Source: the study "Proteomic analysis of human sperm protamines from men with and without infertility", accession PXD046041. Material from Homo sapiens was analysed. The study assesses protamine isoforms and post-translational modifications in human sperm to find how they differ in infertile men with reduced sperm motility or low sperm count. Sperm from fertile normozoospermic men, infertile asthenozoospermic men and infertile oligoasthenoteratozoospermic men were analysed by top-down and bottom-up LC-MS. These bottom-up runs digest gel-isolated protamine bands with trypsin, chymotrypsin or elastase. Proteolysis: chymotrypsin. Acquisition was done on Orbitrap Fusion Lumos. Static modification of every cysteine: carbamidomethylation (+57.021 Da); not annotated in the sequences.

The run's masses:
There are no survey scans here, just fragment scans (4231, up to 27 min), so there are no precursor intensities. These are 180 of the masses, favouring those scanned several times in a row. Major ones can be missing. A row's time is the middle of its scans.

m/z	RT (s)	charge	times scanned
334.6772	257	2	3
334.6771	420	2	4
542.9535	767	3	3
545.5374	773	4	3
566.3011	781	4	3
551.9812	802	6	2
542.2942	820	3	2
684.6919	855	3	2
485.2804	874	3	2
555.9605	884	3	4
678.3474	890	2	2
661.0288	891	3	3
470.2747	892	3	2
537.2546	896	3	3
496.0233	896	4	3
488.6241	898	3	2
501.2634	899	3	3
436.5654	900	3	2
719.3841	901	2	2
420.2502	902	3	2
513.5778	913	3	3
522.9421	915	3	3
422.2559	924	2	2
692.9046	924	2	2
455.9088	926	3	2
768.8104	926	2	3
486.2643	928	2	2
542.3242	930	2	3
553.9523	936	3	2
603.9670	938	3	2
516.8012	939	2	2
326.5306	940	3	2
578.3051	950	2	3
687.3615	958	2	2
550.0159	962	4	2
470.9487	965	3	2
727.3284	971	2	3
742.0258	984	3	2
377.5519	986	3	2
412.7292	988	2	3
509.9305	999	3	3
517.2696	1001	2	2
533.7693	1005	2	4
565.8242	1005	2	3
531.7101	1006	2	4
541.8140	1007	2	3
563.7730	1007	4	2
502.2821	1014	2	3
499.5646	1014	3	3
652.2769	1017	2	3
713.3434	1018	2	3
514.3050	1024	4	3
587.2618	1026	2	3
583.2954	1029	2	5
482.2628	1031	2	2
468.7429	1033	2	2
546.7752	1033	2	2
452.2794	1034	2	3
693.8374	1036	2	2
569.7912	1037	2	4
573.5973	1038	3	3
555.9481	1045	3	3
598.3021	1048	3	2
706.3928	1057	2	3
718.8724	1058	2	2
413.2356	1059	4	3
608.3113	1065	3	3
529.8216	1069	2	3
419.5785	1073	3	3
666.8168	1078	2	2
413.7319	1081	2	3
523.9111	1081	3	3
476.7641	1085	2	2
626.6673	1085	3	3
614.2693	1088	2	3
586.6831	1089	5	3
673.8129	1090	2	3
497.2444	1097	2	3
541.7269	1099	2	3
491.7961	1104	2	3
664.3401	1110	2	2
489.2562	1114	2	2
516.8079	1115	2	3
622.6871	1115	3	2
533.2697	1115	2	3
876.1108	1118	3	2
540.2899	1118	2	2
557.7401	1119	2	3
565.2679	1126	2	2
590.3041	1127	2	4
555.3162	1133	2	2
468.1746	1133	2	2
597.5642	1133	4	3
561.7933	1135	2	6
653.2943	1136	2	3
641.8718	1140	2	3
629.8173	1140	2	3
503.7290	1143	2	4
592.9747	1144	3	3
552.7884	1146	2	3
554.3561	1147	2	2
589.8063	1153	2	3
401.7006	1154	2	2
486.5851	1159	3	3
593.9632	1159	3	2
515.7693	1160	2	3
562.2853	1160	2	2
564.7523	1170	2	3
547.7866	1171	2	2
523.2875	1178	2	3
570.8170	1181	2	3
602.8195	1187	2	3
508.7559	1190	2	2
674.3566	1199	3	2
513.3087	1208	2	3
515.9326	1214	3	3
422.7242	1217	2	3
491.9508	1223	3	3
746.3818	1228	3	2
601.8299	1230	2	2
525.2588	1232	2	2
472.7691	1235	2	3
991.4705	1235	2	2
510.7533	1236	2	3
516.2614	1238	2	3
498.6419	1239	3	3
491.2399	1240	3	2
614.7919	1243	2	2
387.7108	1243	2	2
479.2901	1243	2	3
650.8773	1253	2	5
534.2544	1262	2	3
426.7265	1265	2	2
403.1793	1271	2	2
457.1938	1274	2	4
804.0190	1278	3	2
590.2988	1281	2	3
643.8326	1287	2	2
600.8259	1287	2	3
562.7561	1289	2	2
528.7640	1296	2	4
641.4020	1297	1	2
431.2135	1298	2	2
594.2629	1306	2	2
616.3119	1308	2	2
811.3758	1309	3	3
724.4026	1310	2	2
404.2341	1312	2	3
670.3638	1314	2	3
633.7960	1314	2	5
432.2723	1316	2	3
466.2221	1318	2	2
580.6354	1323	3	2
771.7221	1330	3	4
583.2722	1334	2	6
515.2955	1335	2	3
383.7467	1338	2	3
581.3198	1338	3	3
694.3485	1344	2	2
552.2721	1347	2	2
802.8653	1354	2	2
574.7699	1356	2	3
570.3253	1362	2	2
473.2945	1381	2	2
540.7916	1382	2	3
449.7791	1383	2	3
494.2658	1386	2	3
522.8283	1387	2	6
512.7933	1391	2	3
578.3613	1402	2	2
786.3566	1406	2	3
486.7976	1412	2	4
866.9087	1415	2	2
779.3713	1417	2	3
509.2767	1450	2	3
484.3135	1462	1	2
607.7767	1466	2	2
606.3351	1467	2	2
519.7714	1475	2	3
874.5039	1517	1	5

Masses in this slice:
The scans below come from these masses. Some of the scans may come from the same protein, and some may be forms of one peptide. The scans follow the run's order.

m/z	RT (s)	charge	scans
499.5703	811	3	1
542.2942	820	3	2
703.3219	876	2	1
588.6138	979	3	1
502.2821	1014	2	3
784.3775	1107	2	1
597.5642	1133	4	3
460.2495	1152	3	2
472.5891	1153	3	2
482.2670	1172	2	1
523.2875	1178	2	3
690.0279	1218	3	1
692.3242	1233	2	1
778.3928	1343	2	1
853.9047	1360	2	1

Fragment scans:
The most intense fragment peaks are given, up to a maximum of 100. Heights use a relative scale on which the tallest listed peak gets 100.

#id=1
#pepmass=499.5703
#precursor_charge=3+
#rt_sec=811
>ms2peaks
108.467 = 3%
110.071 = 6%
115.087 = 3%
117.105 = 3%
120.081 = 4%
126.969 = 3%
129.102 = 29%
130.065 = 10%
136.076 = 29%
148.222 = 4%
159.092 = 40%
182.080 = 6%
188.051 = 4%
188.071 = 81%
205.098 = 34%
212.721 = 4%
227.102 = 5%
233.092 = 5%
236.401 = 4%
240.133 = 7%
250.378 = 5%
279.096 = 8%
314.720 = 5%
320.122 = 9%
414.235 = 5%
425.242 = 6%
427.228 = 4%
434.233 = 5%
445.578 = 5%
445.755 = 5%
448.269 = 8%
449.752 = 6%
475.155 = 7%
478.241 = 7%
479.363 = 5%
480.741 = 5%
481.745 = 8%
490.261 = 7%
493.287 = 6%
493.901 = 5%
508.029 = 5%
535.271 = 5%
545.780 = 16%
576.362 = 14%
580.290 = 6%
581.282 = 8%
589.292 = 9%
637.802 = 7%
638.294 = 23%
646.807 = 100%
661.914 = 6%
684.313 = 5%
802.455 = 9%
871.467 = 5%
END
Interpretation: RYKKPECQSDW (prob. 99%)
Protein: Antileukoproteinase (SLPI, P03973)
Labelled peaks: 205.098: y(1)+, 320.122: y(2)+, 448.269: b(3)+, 576.362: b(4)+, 802.455: b(6)+, 481.745: b(7)++, 545.780: b(8)++, 589.292: b(9)++, 646.807: b(10)++, 580.290: b(9)-H2O++, 637.802: b(10)-H2O++, 638.294: b(10)-NH3++, 493.901: p-NH3+++, 227.102: int. PE, 136.076: imm(Y), 159.092: imm(W)

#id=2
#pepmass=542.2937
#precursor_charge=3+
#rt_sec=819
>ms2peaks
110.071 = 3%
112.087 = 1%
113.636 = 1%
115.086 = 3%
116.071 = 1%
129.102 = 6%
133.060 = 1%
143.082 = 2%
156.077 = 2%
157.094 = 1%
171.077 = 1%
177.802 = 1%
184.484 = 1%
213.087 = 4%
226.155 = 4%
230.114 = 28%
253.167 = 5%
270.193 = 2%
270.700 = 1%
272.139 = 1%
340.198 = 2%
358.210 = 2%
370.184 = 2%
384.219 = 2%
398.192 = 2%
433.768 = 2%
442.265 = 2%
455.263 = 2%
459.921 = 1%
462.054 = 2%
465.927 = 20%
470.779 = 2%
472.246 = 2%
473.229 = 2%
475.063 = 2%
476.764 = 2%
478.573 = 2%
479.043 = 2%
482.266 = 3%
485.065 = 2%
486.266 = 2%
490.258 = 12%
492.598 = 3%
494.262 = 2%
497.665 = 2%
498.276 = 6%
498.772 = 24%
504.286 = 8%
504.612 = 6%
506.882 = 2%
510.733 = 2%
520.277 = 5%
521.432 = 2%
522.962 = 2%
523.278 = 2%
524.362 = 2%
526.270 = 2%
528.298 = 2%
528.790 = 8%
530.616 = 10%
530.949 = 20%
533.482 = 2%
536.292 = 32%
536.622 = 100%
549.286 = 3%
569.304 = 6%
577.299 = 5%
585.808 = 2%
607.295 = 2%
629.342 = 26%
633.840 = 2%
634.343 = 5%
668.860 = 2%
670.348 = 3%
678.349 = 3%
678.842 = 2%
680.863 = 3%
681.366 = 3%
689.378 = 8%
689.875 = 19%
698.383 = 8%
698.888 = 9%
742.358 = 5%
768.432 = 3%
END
Interpretation: IRFPDRRDNPKPN (prob. 99%)
Protein: Alpha-ketoglutarate dehydrogenase component 4 (KGD4, P82909)
Labelled peaks: 133.060: y(1)+, 230.114: y(2)+, 358.210: y(3)+, 455.263: y(4)+, 569.304: y(5)+, 498.772: y(8)++, 678.349: y(11)++, 270.193: b(2)+, 629.342: b(5)+, 528.790: b(8)++, 585.808: b(9)++, 634.343: b(10)++, 698.383: b(11)++, 213.087: y(2)-NH3+, 340.198: y(3)-H2O+, 490.258: y(8)-NH3++, 253.167: b(2)-NH3+, 384.219: b(6)-H2O++, 520.277: b(8)-NH3++, 577.299: b(9)-NH3++, 689.378: b(11)-H2O++, 689.875: b(11)-NH3++, 536.292: p-H2O+++, 536.622: p-NH3+++, 226.155: int. PK, 112.087: imm(R-NH3), 698.888: b(11)++ iso1

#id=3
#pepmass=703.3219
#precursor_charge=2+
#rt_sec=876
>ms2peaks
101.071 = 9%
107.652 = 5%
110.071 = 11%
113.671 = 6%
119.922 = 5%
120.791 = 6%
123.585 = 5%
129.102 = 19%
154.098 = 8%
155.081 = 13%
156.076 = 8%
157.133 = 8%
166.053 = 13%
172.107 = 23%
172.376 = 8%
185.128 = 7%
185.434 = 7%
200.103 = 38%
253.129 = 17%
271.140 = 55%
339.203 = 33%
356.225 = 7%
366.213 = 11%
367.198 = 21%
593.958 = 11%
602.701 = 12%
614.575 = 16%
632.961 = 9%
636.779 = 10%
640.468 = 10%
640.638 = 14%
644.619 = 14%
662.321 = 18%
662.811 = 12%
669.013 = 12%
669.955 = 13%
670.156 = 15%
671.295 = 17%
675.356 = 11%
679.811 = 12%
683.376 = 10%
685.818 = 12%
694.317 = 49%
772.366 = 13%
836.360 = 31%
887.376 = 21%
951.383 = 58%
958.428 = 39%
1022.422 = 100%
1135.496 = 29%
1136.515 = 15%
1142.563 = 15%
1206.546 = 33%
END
Interpretation: QAAIADAEQRGEM(+15.99) (prob. 99%)
Protein: Keratin, type II cytoskeletal 6C (KRT6C, P48668) (or a close relative), a common contaminant
Labelled peaks: 166.053: y(1)+, 836.360: y(7)+, 951.383: y(8)+, 1022.422: y(9)+, 1135.496: y(10)+, 1206.546: y(11)+, 200.103: b(2)+, 271.140: b(3)+, 958.428: y(9)-CH4SO+, 253.129: b(3)-H2O+, 366.213: b(4)-H2O+, 367.198: b(4)-NH3+, 101.071: a(1)+, 172.107: a(2)+, 694.317: p-H2O++, 157.133: int. AI-CO, 185.128: int. AI

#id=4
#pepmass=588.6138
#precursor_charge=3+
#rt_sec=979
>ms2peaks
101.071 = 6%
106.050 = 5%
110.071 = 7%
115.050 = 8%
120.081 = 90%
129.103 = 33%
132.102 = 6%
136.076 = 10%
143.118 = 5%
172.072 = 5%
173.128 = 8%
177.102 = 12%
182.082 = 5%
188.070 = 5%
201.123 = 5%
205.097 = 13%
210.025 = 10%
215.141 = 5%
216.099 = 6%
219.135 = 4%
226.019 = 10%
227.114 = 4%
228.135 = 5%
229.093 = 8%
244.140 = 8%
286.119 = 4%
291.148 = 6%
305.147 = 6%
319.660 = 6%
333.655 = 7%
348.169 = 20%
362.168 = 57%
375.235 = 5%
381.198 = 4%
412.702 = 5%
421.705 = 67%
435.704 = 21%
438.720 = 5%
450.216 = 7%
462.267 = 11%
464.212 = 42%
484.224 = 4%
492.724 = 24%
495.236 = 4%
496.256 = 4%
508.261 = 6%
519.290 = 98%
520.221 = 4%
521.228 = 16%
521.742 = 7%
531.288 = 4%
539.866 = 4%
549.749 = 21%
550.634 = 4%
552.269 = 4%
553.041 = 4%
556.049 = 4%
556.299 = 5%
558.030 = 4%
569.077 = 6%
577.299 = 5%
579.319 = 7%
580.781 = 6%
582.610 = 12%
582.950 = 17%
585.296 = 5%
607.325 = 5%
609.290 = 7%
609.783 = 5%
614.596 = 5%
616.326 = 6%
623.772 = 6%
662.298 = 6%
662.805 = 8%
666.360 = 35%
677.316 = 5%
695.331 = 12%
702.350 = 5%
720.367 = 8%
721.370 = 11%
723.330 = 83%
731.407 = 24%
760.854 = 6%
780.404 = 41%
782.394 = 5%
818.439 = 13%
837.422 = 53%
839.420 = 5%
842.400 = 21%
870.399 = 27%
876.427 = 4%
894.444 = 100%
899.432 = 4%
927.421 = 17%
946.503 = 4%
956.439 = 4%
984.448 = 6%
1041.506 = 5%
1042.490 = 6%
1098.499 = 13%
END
Interpretation: SRHGGGGGGFGGGGFGSRSL (prob. 99%)
Protein: Keratin, type II cytoskeletal 2 epidermal (KRT2, P35908) (or a close relative), a common contaminant
Labelled peaks: 132.102: y(1)+, 219.135: y(2)+, 375.235: y(3)+, 462.267: y(4)+, 519.290: y(5)+, 666.360: y(6)+, 780.404: y(8)+, 837.422: y(9)+, 894.444: y(10)+, 1041.506: y(11)+, 760.854: y(18)++, 244.140: b(2)+, 381.198: b(3)+, 495.236: b(5)+, 552.269: b(6)+, 609.290: b(7)+, 305.147: b(7)++, 333.655: b(8)++, 723.330: b(9)+, 362.168: b(9)++, 870.399: b(10)+, 435.704: b(10)++, 927.421: b(11)+, 464.212: b(11)++, 984.448: b(12)+, 492.724: b(12)++, 521.228: b(13)++, 1098.499: b(14)+, 549.749: b(14)++, 201.123: y(2)-H2O+, 876.427: y(10)-H2O+, 438.720: y(10)-H2O++, 227.114: b(2)-NH3+, 695.331: a(9)+, 842.400: a(10)+, 582.610: p-H2O+++, 582.950: p-NH3+++, 115.050: int. GG, 172.072: int. GGG, 177.102: int. GF-CO, 205.097: int. GF, 229.093: int. GGGG, 110.071: imm(H), 120.081: imm(F)

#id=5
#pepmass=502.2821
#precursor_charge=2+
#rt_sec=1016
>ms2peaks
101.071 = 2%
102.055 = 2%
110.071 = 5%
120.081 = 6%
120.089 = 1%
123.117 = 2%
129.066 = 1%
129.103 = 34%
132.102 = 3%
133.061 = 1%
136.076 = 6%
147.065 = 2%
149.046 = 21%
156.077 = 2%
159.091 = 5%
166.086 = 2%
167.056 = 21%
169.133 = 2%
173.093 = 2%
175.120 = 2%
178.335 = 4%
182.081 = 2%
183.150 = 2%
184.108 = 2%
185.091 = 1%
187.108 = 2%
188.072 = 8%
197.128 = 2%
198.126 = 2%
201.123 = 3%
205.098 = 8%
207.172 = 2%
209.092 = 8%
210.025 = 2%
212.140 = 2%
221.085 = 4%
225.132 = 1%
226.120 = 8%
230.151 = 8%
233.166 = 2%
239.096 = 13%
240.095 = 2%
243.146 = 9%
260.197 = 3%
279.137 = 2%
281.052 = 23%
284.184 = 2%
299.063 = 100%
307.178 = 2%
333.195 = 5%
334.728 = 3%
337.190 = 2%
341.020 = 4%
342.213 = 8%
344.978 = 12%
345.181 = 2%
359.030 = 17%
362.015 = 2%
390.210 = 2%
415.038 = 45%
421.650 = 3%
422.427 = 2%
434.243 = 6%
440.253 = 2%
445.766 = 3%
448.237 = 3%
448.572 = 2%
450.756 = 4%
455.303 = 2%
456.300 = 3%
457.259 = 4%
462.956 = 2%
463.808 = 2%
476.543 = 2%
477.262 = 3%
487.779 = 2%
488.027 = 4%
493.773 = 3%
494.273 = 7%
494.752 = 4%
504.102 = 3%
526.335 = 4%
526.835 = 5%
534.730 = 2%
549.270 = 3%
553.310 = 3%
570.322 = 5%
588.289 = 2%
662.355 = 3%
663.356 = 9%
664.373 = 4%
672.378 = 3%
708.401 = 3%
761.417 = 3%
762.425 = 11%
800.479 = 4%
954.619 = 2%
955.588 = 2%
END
Interpretation: NKVLDTKW (prob. 90%)
Protein: Keratin, type II cytoskeletal 6C (KRT6C, P48668) (or a close relative), a common contaminant
Labelled peaks: 205.098: y(1)+, 333.195: y(2)+, 434.243: y(3)+, 549.270: y(4)+, 662.355: y(5)+, 761.417: y(6)+, 243.146: b(2)+, 342.213: b(3)+, 455.303: b(4)+, 570.322: b(5)+, 225.132: b(2)-H2O+, 226.120: b(2)-NH3+, 553.310: b(5)-NH3+, 493.773: p-NH3++, 159.091: imm(W)

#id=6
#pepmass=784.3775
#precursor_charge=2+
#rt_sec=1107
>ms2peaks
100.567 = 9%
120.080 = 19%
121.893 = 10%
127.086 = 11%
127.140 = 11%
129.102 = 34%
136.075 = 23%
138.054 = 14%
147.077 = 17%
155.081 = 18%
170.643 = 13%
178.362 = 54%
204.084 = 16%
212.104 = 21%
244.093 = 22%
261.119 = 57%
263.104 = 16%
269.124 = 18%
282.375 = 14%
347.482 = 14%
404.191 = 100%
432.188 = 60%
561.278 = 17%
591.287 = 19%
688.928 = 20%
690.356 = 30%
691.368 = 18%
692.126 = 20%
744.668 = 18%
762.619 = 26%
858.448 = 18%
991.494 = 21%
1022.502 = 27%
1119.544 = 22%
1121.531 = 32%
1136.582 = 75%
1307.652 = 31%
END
Interpretation: GPGGYPGGIHEVSVNQ (prob. 90%)
Protein: Keratin, type II cytoskeletal 2 epidermal (KRT2, P35908) (or a close relative), a common contaminant
Labelled peaks: 147.077: y(1)+, 261.119: y(2)+, 1136.582: y(11)+, 155.081: b(2)+, 212.104: b(3)+, 269.124: b(4)+, 432.188: b(5)+, 1121.531: b(12)+, 561.278: b(12)++, 1307.652: b(14)+, 244.093: y(2)-NH3+, 1022.502: y(10)-NH3+, 1119.544: y(11)-NH3+, 127.086: a(2)+, 404.191: a(5)+, 591.287: int. PGGIHE, 136.075: imm(Y)

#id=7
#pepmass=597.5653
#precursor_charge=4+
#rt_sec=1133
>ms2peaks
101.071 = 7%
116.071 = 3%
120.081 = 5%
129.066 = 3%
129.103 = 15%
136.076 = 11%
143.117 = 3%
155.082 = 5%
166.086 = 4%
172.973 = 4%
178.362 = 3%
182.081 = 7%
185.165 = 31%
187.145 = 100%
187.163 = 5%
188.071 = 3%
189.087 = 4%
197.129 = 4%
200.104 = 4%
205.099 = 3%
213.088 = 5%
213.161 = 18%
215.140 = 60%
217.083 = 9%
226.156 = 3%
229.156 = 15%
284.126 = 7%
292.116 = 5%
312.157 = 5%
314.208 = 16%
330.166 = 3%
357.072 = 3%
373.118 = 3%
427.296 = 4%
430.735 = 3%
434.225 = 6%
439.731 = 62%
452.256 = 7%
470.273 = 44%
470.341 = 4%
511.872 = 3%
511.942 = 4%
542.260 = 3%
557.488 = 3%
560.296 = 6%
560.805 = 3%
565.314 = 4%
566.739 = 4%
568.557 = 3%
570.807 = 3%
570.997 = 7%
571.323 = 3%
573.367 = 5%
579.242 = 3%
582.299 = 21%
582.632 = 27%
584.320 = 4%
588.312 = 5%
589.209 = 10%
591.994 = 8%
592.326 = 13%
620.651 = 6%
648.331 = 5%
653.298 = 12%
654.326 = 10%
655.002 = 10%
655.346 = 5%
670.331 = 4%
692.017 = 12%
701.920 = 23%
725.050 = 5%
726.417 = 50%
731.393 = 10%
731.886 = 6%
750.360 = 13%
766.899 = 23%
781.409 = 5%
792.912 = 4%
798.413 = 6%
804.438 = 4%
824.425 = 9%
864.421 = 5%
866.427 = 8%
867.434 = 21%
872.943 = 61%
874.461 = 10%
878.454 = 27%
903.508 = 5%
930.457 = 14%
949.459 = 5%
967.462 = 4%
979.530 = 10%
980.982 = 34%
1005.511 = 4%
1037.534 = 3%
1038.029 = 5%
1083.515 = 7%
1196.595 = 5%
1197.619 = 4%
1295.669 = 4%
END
Interpretation: TLVLTDPDAPSRKDPKYREW (prob. 99%)
Protein: Phosphatidylethanolamine-binding protein 1 (PEBP1, P30086)
Labelled peaks: 205.099: y(1)+, 653.298: y(4)+, 781.409: y(5)+, 878.454: y(6)+, 439.731: y(6)++, 731.393: y(11)++, 766.899: y(12)++, 824.425: y(13)++, 872.943: y(14)++, 582.299: y(14)+++, 930.457: y(15)++, 620.651: y(15)+++, 980.982: y(16)++, 654.326: y(16)+++, 1037.534: y(17)++, 692.017: y(17)+++, 725.050: y(18)+++, 215.140: b(2)+, 314.208: b(3)+, 427.296: b(4)+, 864.421: y(14)-NH3++, 197.129: b(2)-H2O+, 1005.511: b(10)-H2O+, 187.145: a(2)+, 185.165: int. LV-CO, 189.087: int. TD-CO, 213.088: int. DP, 213.161: int. LV, 217.083: int. TD, 226.156: int. PK, 284.126: int. PDA, 312.157: int. LTD-H2O, 330.166: int. LTD, 584.320: int. PSRKD, 136.076: imm(Y), 582.632: y(14)+++ iso1, 1038.029: y(17)++ iso1

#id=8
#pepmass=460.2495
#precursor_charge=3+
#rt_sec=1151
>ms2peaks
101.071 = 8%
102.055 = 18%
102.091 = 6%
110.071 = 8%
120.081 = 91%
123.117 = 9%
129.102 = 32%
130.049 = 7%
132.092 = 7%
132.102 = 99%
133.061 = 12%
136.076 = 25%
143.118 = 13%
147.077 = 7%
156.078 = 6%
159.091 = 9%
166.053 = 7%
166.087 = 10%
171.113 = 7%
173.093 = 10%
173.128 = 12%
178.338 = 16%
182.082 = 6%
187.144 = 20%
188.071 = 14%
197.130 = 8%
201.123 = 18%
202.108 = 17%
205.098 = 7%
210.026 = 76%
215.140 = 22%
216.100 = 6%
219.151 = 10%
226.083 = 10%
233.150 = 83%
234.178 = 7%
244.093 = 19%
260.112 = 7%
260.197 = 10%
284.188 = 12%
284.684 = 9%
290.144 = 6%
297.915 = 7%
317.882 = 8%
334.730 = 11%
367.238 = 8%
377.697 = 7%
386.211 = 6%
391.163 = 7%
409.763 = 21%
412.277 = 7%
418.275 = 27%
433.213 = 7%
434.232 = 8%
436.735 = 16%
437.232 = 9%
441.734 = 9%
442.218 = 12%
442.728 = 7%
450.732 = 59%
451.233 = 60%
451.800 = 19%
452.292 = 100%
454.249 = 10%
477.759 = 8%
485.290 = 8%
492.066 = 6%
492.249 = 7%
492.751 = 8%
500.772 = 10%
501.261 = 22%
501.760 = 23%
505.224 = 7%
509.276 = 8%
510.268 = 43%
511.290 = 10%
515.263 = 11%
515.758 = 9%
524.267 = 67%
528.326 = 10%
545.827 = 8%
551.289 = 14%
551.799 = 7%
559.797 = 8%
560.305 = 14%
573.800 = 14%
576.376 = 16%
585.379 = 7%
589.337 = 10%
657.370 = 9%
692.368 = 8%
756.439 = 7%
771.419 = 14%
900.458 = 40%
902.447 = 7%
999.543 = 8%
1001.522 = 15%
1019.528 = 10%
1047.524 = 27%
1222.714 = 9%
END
Interpretation: KRTAAENEFVTL (prob. 99%)
Protein: Keratin, type II cytoskeletal 6C (KRT6C, P48668) (or a close relative), a common contaminant
Labelled peaks: 132.102: y(1)+, 233.150: y(2)+, 528.326: b(5)+, 657.370: b(6)+, 771.419: b(7)+, 386.211: b(7)++, 900.458: b(8)+, 450.732: b(8)++, 1047.524: b(9)+, 524.267: b(9)++, 573.800: b(10)++, 215.140: y(2)-H2O+, 377.697: b(7)-NH3++, 442.218: b(8)-NH3++, 515.263: b(9)-H2O++, 515.758: b(9)-NH3++, 1019.528: a(9)+, 454.249: p-H2O+++, 391.163: int. NEF, 102.055: imm(E), 120.081: imm(F), 451.233: b(8)++ iso1

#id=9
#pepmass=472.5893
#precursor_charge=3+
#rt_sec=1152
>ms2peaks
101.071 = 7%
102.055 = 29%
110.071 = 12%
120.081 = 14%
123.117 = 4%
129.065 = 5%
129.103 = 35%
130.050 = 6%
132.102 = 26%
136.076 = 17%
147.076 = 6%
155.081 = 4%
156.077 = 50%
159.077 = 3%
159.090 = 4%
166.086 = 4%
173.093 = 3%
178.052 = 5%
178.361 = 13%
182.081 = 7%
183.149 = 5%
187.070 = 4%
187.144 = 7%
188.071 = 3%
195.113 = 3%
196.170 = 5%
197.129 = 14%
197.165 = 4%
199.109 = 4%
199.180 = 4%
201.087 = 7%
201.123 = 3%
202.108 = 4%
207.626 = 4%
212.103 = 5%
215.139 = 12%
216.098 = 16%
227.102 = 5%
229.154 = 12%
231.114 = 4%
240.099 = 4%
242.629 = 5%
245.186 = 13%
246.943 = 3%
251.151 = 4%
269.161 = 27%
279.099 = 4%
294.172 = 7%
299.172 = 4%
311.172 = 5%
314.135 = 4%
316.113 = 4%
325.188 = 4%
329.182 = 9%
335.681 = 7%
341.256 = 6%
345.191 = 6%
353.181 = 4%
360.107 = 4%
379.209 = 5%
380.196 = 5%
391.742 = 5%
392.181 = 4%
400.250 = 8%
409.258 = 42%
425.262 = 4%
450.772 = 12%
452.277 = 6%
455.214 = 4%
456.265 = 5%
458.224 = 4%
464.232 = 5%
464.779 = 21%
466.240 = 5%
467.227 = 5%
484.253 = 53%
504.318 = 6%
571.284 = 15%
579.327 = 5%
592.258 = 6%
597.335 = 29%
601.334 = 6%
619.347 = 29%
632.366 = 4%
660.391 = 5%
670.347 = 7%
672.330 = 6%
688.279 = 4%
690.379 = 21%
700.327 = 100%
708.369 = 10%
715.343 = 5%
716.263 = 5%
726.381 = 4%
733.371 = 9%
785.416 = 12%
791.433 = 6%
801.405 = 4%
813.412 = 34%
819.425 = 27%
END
Interpretation: KVLYDAEISQIH (prob. 99%)
Protein: Keratin, type II cytoskeletal 2 epidermal (KRT2, P35908) (or a close relative), a common contaminant
Labelled peaks: 156.077: y(1)+, 269.161: y(2)+, 484.253: y(4)+, 242.629: y(4)++, 597.335: y(5)+, 299.172: y(5)++, 726.381: y(6)+, 341.256: b(3)+, 504.318: b(4)+, 619.347: b(5)+, 690.379: b(6)+, 819.425: b(7)+, 251.151: y(2)-H2O+, 379.209: y(3)-H2O+, 380.196: y(3)-NH3+, 466.240: y(4)-H2O+, 467.227: y(4)-NH3+, 579.327: y(5)-H2O+, 708.369: y(6)-H2O+, 601.334: b(5)-H2O+, 791.433: a(7)+, 311.172: int. ISQ-H2O, 316.113: int. DAE, 329.182: int. ISQ, 392.181: int. LYD, 458.224: int. EISQ, 101.071: imm(Q), 102.055: imm(E), 110.071: imm(H), 136.076: imm(Y)

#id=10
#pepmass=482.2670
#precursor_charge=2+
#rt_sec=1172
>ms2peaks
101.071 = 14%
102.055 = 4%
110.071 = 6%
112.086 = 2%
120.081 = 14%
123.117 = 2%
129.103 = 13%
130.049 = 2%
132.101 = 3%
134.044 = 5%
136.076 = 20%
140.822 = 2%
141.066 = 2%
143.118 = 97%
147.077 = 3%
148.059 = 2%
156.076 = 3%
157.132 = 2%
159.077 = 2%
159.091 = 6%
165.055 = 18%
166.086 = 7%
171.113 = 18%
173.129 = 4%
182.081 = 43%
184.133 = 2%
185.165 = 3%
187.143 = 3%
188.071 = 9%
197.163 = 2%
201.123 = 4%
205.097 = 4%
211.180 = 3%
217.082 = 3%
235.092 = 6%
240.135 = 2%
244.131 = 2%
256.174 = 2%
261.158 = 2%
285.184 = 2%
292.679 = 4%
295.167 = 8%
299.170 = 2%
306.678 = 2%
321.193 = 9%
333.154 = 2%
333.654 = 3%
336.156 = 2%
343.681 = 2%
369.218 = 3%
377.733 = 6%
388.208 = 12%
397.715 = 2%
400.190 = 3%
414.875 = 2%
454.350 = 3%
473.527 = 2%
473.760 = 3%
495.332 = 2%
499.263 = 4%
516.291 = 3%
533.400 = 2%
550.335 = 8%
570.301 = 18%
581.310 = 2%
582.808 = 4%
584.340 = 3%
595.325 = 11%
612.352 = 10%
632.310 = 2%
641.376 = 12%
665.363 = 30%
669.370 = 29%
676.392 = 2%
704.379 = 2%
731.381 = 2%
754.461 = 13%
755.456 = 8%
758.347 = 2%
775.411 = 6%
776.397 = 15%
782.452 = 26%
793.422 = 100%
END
Interpretation: GIQDRVLY (prob. 99%)
Protein: Acyl carrier protein, mitochondrial (NDUFAB1, O14561)
Labelled peaks: 182.081: y(1)+, 295.167: y(2)+, 550.335: y(4)+, 665.363: y(5)+, 793.422: y(6)+, 171.113: b(2)+, 299.170: b(3)+, 570.301: b(5)+, 669.370: b(6)+, 782.452: b(7)+, 775.411: y(6)-H2O+, 776.397: y(6)-NH3+, 388.208: y(6)-H2O++, 143.118: a(2)+, 641.376: a(6)+, 754.461: a(7)+, 499.263: int. QDRV, 101.071: imm(Q), 112.086: imm(R-NH3), 136.076: imm(Y)

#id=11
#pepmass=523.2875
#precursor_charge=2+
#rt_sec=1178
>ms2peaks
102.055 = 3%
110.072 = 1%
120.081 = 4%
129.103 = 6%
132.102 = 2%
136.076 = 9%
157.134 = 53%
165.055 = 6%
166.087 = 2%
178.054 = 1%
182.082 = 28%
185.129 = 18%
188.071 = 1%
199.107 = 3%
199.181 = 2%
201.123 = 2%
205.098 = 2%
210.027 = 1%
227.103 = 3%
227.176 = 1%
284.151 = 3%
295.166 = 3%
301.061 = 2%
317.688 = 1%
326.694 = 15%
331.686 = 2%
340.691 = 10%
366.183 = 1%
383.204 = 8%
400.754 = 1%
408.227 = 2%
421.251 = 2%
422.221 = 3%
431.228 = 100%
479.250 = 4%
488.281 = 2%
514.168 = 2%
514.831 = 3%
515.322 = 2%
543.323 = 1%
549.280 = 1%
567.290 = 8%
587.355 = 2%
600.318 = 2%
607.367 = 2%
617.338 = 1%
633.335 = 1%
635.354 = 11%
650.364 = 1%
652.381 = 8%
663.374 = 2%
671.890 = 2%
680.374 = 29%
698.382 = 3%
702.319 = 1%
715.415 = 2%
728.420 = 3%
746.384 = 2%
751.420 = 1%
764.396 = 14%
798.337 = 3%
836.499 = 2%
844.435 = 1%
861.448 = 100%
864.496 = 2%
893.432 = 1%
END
Interpretation: ALPERPSLY (prob. 99%)
Protein: Prostate-specific antigen (KLK3, P07288)
Labelled peaks: 182.082: y(1)+, 295.166: y(2)+, 479.250: y(4)+, 635.354: y(5)+, 764.396: y(6)+, 861.448: y(7)+, 431.228: y(7)++, 185.129: b(2)+, 864.496: b(8)+, 617.338: y(5)-H2O+, 746.384: y(6)-H2O+, 422.221: y(7)-H2O++, 157.134: a(2)+, 836.499: a(8)+, 199.107: int. PE-CO, 201.123: int. SL, 227.103: int. PE, 383.204: int. PER, 567.290: int. PERPS, 680.374: int. PERPSL, 102.055: imm(E), 136.076: imm(Y)

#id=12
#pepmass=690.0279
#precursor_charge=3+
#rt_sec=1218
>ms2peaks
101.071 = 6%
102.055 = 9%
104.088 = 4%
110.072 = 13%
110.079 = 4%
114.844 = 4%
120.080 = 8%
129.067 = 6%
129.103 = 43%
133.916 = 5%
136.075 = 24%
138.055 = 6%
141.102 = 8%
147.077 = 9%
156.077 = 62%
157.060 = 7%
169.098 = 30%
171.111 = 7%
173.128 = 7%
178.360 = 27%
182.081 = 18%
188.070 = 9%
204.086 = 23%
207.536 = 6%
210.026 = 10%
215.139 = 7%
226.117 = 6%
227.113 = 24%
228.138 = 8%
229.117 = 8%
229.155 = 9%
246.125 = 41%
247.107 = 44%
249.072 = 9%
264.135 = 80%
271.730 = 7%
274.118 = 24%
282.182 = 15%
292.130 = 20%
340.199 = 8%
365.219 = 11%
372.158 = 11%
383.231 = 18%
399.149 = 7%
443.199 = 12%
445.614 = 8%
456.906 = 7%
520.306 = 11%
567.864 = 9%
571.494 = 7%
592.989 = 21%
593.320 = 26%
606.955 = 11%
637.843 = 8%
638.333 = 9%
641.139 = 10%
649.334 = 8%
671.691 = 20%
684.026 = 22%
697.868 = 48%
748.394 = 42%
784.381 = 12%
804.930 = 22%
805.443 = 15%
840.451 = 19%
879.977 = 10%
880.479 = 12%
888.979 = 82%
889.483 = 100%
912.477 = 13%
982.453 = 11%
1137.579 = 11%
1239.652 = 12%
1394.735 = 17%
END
Interpretation: QYPALTPEQKKELSDIAH (prob. 99%)
Protein: Fructose-bisphosphate aldolase A (ALDOA, P04075)
Labelled peaks: 156.077: y(1)+, 227.113: y(2)+, 340.199: y(3)+, 784.381: y(7)+, 912.477: y(8)+, 649.334: y(11)++, 1394.735: y(12)+, 697.868: y(12)++, 748.394: y(13)++, 804.930: y(14)++, 840.451: y(15)++, 888.979: y(16)++, 592.989: y(16)+++, 292.130: b(2)+, 879.977: y(16)-H2O++, 880.479: y(16)-NH3++, 274.118: b(2)-H2O+, 372.158: b(3)-NH3+, 443.199: b(4)-NH3+, 101.071: a(1)+, 264.135: a(2)+, 684.026: p-H2O+++, 141.102: int. PA-CO, 169.098: int. PA, 215.139: int. LT, 229.117: int. DI, 282.182: int. PAL, 383.231: int. PALT, 102.055: imm(E), 110.072: imm(H), 136.075: imm(Y), 593.320: y(16)+++ iso1, 889.483: y(16)++ iso1

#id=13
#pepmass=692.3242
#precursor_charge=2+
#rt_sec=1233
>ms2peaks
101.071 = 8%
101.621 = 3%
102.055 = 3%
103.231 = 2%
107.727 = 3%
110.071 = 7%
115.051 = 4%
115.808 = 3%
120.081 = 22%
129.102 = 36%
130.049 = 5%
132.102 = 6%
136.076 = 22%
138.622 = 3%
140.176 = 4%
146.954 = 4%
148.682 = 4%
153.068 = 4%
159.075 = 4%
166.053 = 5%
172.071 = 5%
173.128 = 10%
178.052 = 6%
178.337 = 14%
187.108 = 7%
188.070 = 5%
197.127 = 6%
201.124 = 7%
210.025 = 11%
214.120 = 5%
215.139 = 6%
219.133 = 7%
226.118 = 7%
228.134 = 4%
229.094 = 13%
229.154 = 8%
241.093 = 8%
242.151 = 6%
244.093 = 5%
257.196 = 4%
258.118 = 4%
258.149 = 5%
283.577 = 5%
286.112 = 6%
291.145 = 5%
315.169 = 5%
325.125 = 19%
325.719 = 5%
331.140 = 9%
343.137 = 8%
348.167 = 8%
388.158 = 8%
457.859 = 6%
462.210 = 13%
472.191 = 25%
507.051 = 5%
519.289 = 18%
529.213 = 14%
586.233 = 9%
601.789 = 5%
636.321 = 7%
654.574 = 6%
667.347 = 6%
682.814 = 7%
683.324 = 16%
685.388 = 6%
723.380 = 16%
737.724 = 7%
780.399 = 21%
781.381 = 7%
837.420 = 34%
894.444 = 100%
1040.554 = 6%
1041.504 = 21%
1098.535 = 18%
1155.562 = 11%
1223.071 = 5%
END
Relative to scan 4, the neutral mass is about 380.19 Da lighter. The peaks in common include that scan's y(1)+, y(2)+, y(5)+, y(8)+, y(9)+, y(10)+ and y(11)+. Shifted by that mass: scan 4's b(5)+ to 115.051 (b(2)+ here), b(9)+ to 343.137 (b(6)+ here).
Interpretation: GGGGGGFGGGGFGSRSL (prob. 99%)
Protein: Keratin, type II cytoskeletal 2 epidermal (KRT2, P35908) (or a close relative), a common contaminant
Labelled peaks: 132.102: y(1)+, 219.133: y(2)+, 519.289: y(5)+, 723.380: y(7)+, 780.399: y(8)+, 837.420: y(9)+, 894.444: y(10)+, 1041.504: y(11)+, 1098.535: y(12)+, 1155.562: y(13)+, 115.051: b(2)+, 172.071: b(3)+, 229.094: b(4)+, 286.112: b(5)+, 343.137: b(6)+, 201.124: y(2)-H2O+, 325.125: b(6)-H2O+, 472.191: b(7)-H2O+, 529.213: b(8)-H2O+, 586.233: b(9)-H2O+, 258.118: a(5)+, 683.324: p-H2O++, 120.081: imm(F)

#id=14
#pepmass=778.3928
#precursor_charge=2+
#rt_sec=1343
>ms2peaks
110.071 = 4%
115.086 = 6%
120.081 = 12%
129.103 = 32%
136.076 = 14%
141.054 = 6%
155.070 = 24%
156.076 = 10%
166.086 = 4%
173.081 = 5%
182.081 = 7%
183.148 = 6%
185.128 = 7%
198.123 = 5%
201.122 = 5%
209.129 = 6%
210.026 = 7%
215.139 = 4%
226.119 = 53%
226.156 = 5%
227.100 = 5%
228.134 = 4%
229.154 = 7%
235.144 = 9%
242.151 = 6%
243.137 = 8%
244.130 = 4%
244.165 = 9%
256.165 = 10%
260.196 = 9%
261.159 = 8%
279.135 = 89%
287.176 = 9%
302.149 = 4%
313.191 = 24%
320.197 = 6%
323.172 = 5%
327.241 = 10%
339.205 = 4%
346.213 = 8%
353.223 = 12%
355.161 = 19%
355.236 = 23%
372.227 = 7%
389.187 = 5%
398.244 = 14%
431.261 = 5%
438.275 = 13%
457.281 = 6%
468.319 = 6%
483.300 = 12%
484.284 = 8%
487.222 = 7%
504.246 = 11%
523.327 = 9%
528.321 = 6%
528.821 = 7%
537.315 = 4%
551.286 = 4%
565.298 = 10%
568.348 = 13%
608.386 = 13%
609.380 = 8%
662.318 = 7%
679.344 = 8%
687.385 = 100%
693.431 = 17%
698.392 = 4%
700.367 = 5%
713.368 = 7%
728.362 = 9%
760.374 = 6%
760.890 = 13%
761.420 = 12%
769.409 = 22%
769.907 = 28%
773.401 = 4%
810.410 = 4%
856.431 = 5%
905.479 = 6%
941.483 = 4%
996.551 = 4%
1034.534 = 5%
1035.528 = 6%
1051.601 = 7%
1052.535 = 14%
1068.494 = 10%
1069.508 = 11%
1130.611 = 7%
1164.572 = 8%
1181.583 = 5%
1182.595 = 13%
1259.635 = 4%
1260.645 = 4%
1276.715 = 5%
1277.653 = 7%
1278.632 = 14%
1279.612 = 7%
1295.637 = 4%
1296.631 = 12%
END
Interpretation: QPVPEQPLYPQPY (prob. 98%)
Protein: Statherin (STATH, P02808)
Labelled peaks: 182.081: y(1)+, 279.135: y(2)+, 504.246: y(4)+, 226.119: b(2)+, 551.286: b(5)+, 679.344: b(6)+, 1052.535: b(9)+, 1277.653: b(11)+, 487.222: y(4)-NH3+, 662.318: b(6)-NH3+, 1034.534: b(9)-H2O+, 1035.528: b(9)-NH3+, 1259.635: b(11)-H2O+, 198.123: a(2)+, 323.172: int. PQP, 339.205: int. QPL, 355.161: int. PEQ, 565.298: int. PEQPL, 728.362: int. PEQPLY, 136.076: imm(Y), 1260.645: b(11)-H2O+ iso1

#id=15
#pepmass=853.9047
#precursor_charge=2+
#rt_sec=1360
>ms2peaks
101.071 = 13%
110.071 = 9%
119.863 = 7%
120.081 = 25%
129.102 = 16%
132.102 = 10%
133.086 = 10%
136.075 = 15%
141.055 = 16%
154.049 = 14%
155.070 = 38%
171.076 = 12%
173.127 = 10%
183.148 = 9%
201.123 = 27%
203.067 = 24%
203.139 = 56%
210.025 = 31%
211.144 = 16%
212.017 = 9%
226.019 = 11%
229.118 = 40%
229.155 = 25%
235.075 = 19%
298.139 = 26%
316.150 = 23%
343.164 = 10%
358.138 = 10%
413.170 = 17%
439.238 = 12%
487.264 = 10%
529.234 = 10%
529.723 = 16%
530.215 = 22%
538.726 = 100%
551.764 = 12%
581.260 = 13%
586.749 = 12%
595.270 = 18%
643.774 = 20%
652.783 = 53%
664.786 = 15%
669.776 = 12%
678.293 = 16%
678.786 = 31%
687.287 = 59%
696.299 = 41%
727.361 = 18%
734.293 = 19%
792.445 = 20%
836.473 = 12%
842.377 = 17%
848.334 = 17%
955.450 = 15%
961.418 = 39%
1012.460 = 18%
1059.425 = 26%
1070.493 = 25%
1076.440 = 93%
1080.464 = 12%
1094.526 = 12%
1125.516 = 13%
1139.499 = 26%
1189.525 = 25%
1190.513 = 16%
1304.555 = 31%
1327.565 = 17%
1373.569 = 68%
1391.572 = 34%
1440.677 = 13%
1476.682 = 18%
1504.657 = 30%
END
Interpretation: SM(+15.99)DNNRNLDLDSIIA (prob. 99%)
Protein: Keratin, type II cytoskeletal 6C (KRT6C, P48668) (or a close relative), a common contaminant
Labelled peaks: 203.139: y(2)+, 235.075: b(2)+, 734.293: b(6)+, 848.334: b(7)+, 961.418: b(8)+, 1076.440: b(9)+, 538.726: b(9)++, 1189.525: b(10)+, 595.270: b(10)++, 1304.555: b(11)+, 652.783: b(11)++, 1391.572: b(12)+, 696.299: b(12)++, 1504.657: b(13)+, 171.076: b(2)-CH4SO+, 1059.425: b(9)-NH3+, 529.723: b(9)-H2O++, 530.215: b(9)-NH3++, 586.749: b(10)-NH3++, 643.774: b(11)-H2O++, 1373.569: b(12)-H2O+, 687.287: b(12)-H2O++, 1440.677: b(13)-CH4SO+, 1476.682: a(13)+, 173.127: int. SI-CO, 201.123: int. SI, 203.067: int. DS, 229.118: int. LD, 298.139: int. LDS-H2O, 316.150: int. LDS, 343.164: int. NLD

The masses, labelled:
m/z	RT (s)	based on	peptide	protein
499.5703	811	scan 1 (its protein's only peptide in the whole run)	RYKKPECQSDW	SLPI (rests on one peptide)
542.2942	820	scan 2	IRFPDRRDNPKPN	KGD4
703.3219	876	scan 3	QAAIADAEQRGEM(+15.99)	KRT6C (or a close relative), a contaminant
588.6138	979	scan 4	SRHGGGGGGFGGGGFGSRSL	KRT2 (or a close relative), a contaminant
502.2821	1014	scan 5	NKVLDTKW	KRT6C (or a close relative), a contaminant
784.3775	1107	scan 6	GPGGYPGGIHEVSVNQ	KRT2 (or a close relative), a contaminant
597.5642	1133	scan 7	TLVLTDPDAPSRKDPKYREW	PEBP1
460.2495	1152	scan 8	KRTAAENEFVTL	KRT6C (or a close relative), a contaminant
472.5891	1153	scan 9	KVLYDAEISQIH	KRT2 (or a close relative), a contaminant
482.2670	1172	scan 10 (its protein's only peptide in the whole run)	GIQDRVLY	NDUFAB1 (rests on one peptide)
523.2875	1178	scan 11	ALPERPSLY	KLK3
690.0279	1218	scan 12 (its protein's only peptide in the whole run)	QYPALTPEQKKELSDIAH	ALDOA (rests on one peptide)
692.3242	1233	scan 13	GGGGGGFGGGGFGSRSL	KRT2 (or a close relative), a contaminant
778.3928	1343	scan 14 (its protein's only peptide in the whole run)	QPVPEQPLYPQPY	STATH (rests on one peptide)
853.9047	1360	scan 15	SM(+15.99)DNNRNLDLDSIIA	KRT6C (or a close relative), a contaminant

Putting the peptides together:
- Scans 3, 5, 8 and 15: 4 peptides of Keratin, type II cytoskeletal 6C (KRT6C, P48668), a common contaminant. These scans cover residues 188-195, 259-270, 321-335 and 406-418 of its 564 residues. Each could also come from a close relative.
- Scans 4, 6, 9 and 13: 4 peptides of Keratin, type II cytoskeletal 2 epidermal (KRT2, P35908), a common contaminant. These scans cover residues 44-63, 142-157 and 314-325 of its 639 residues.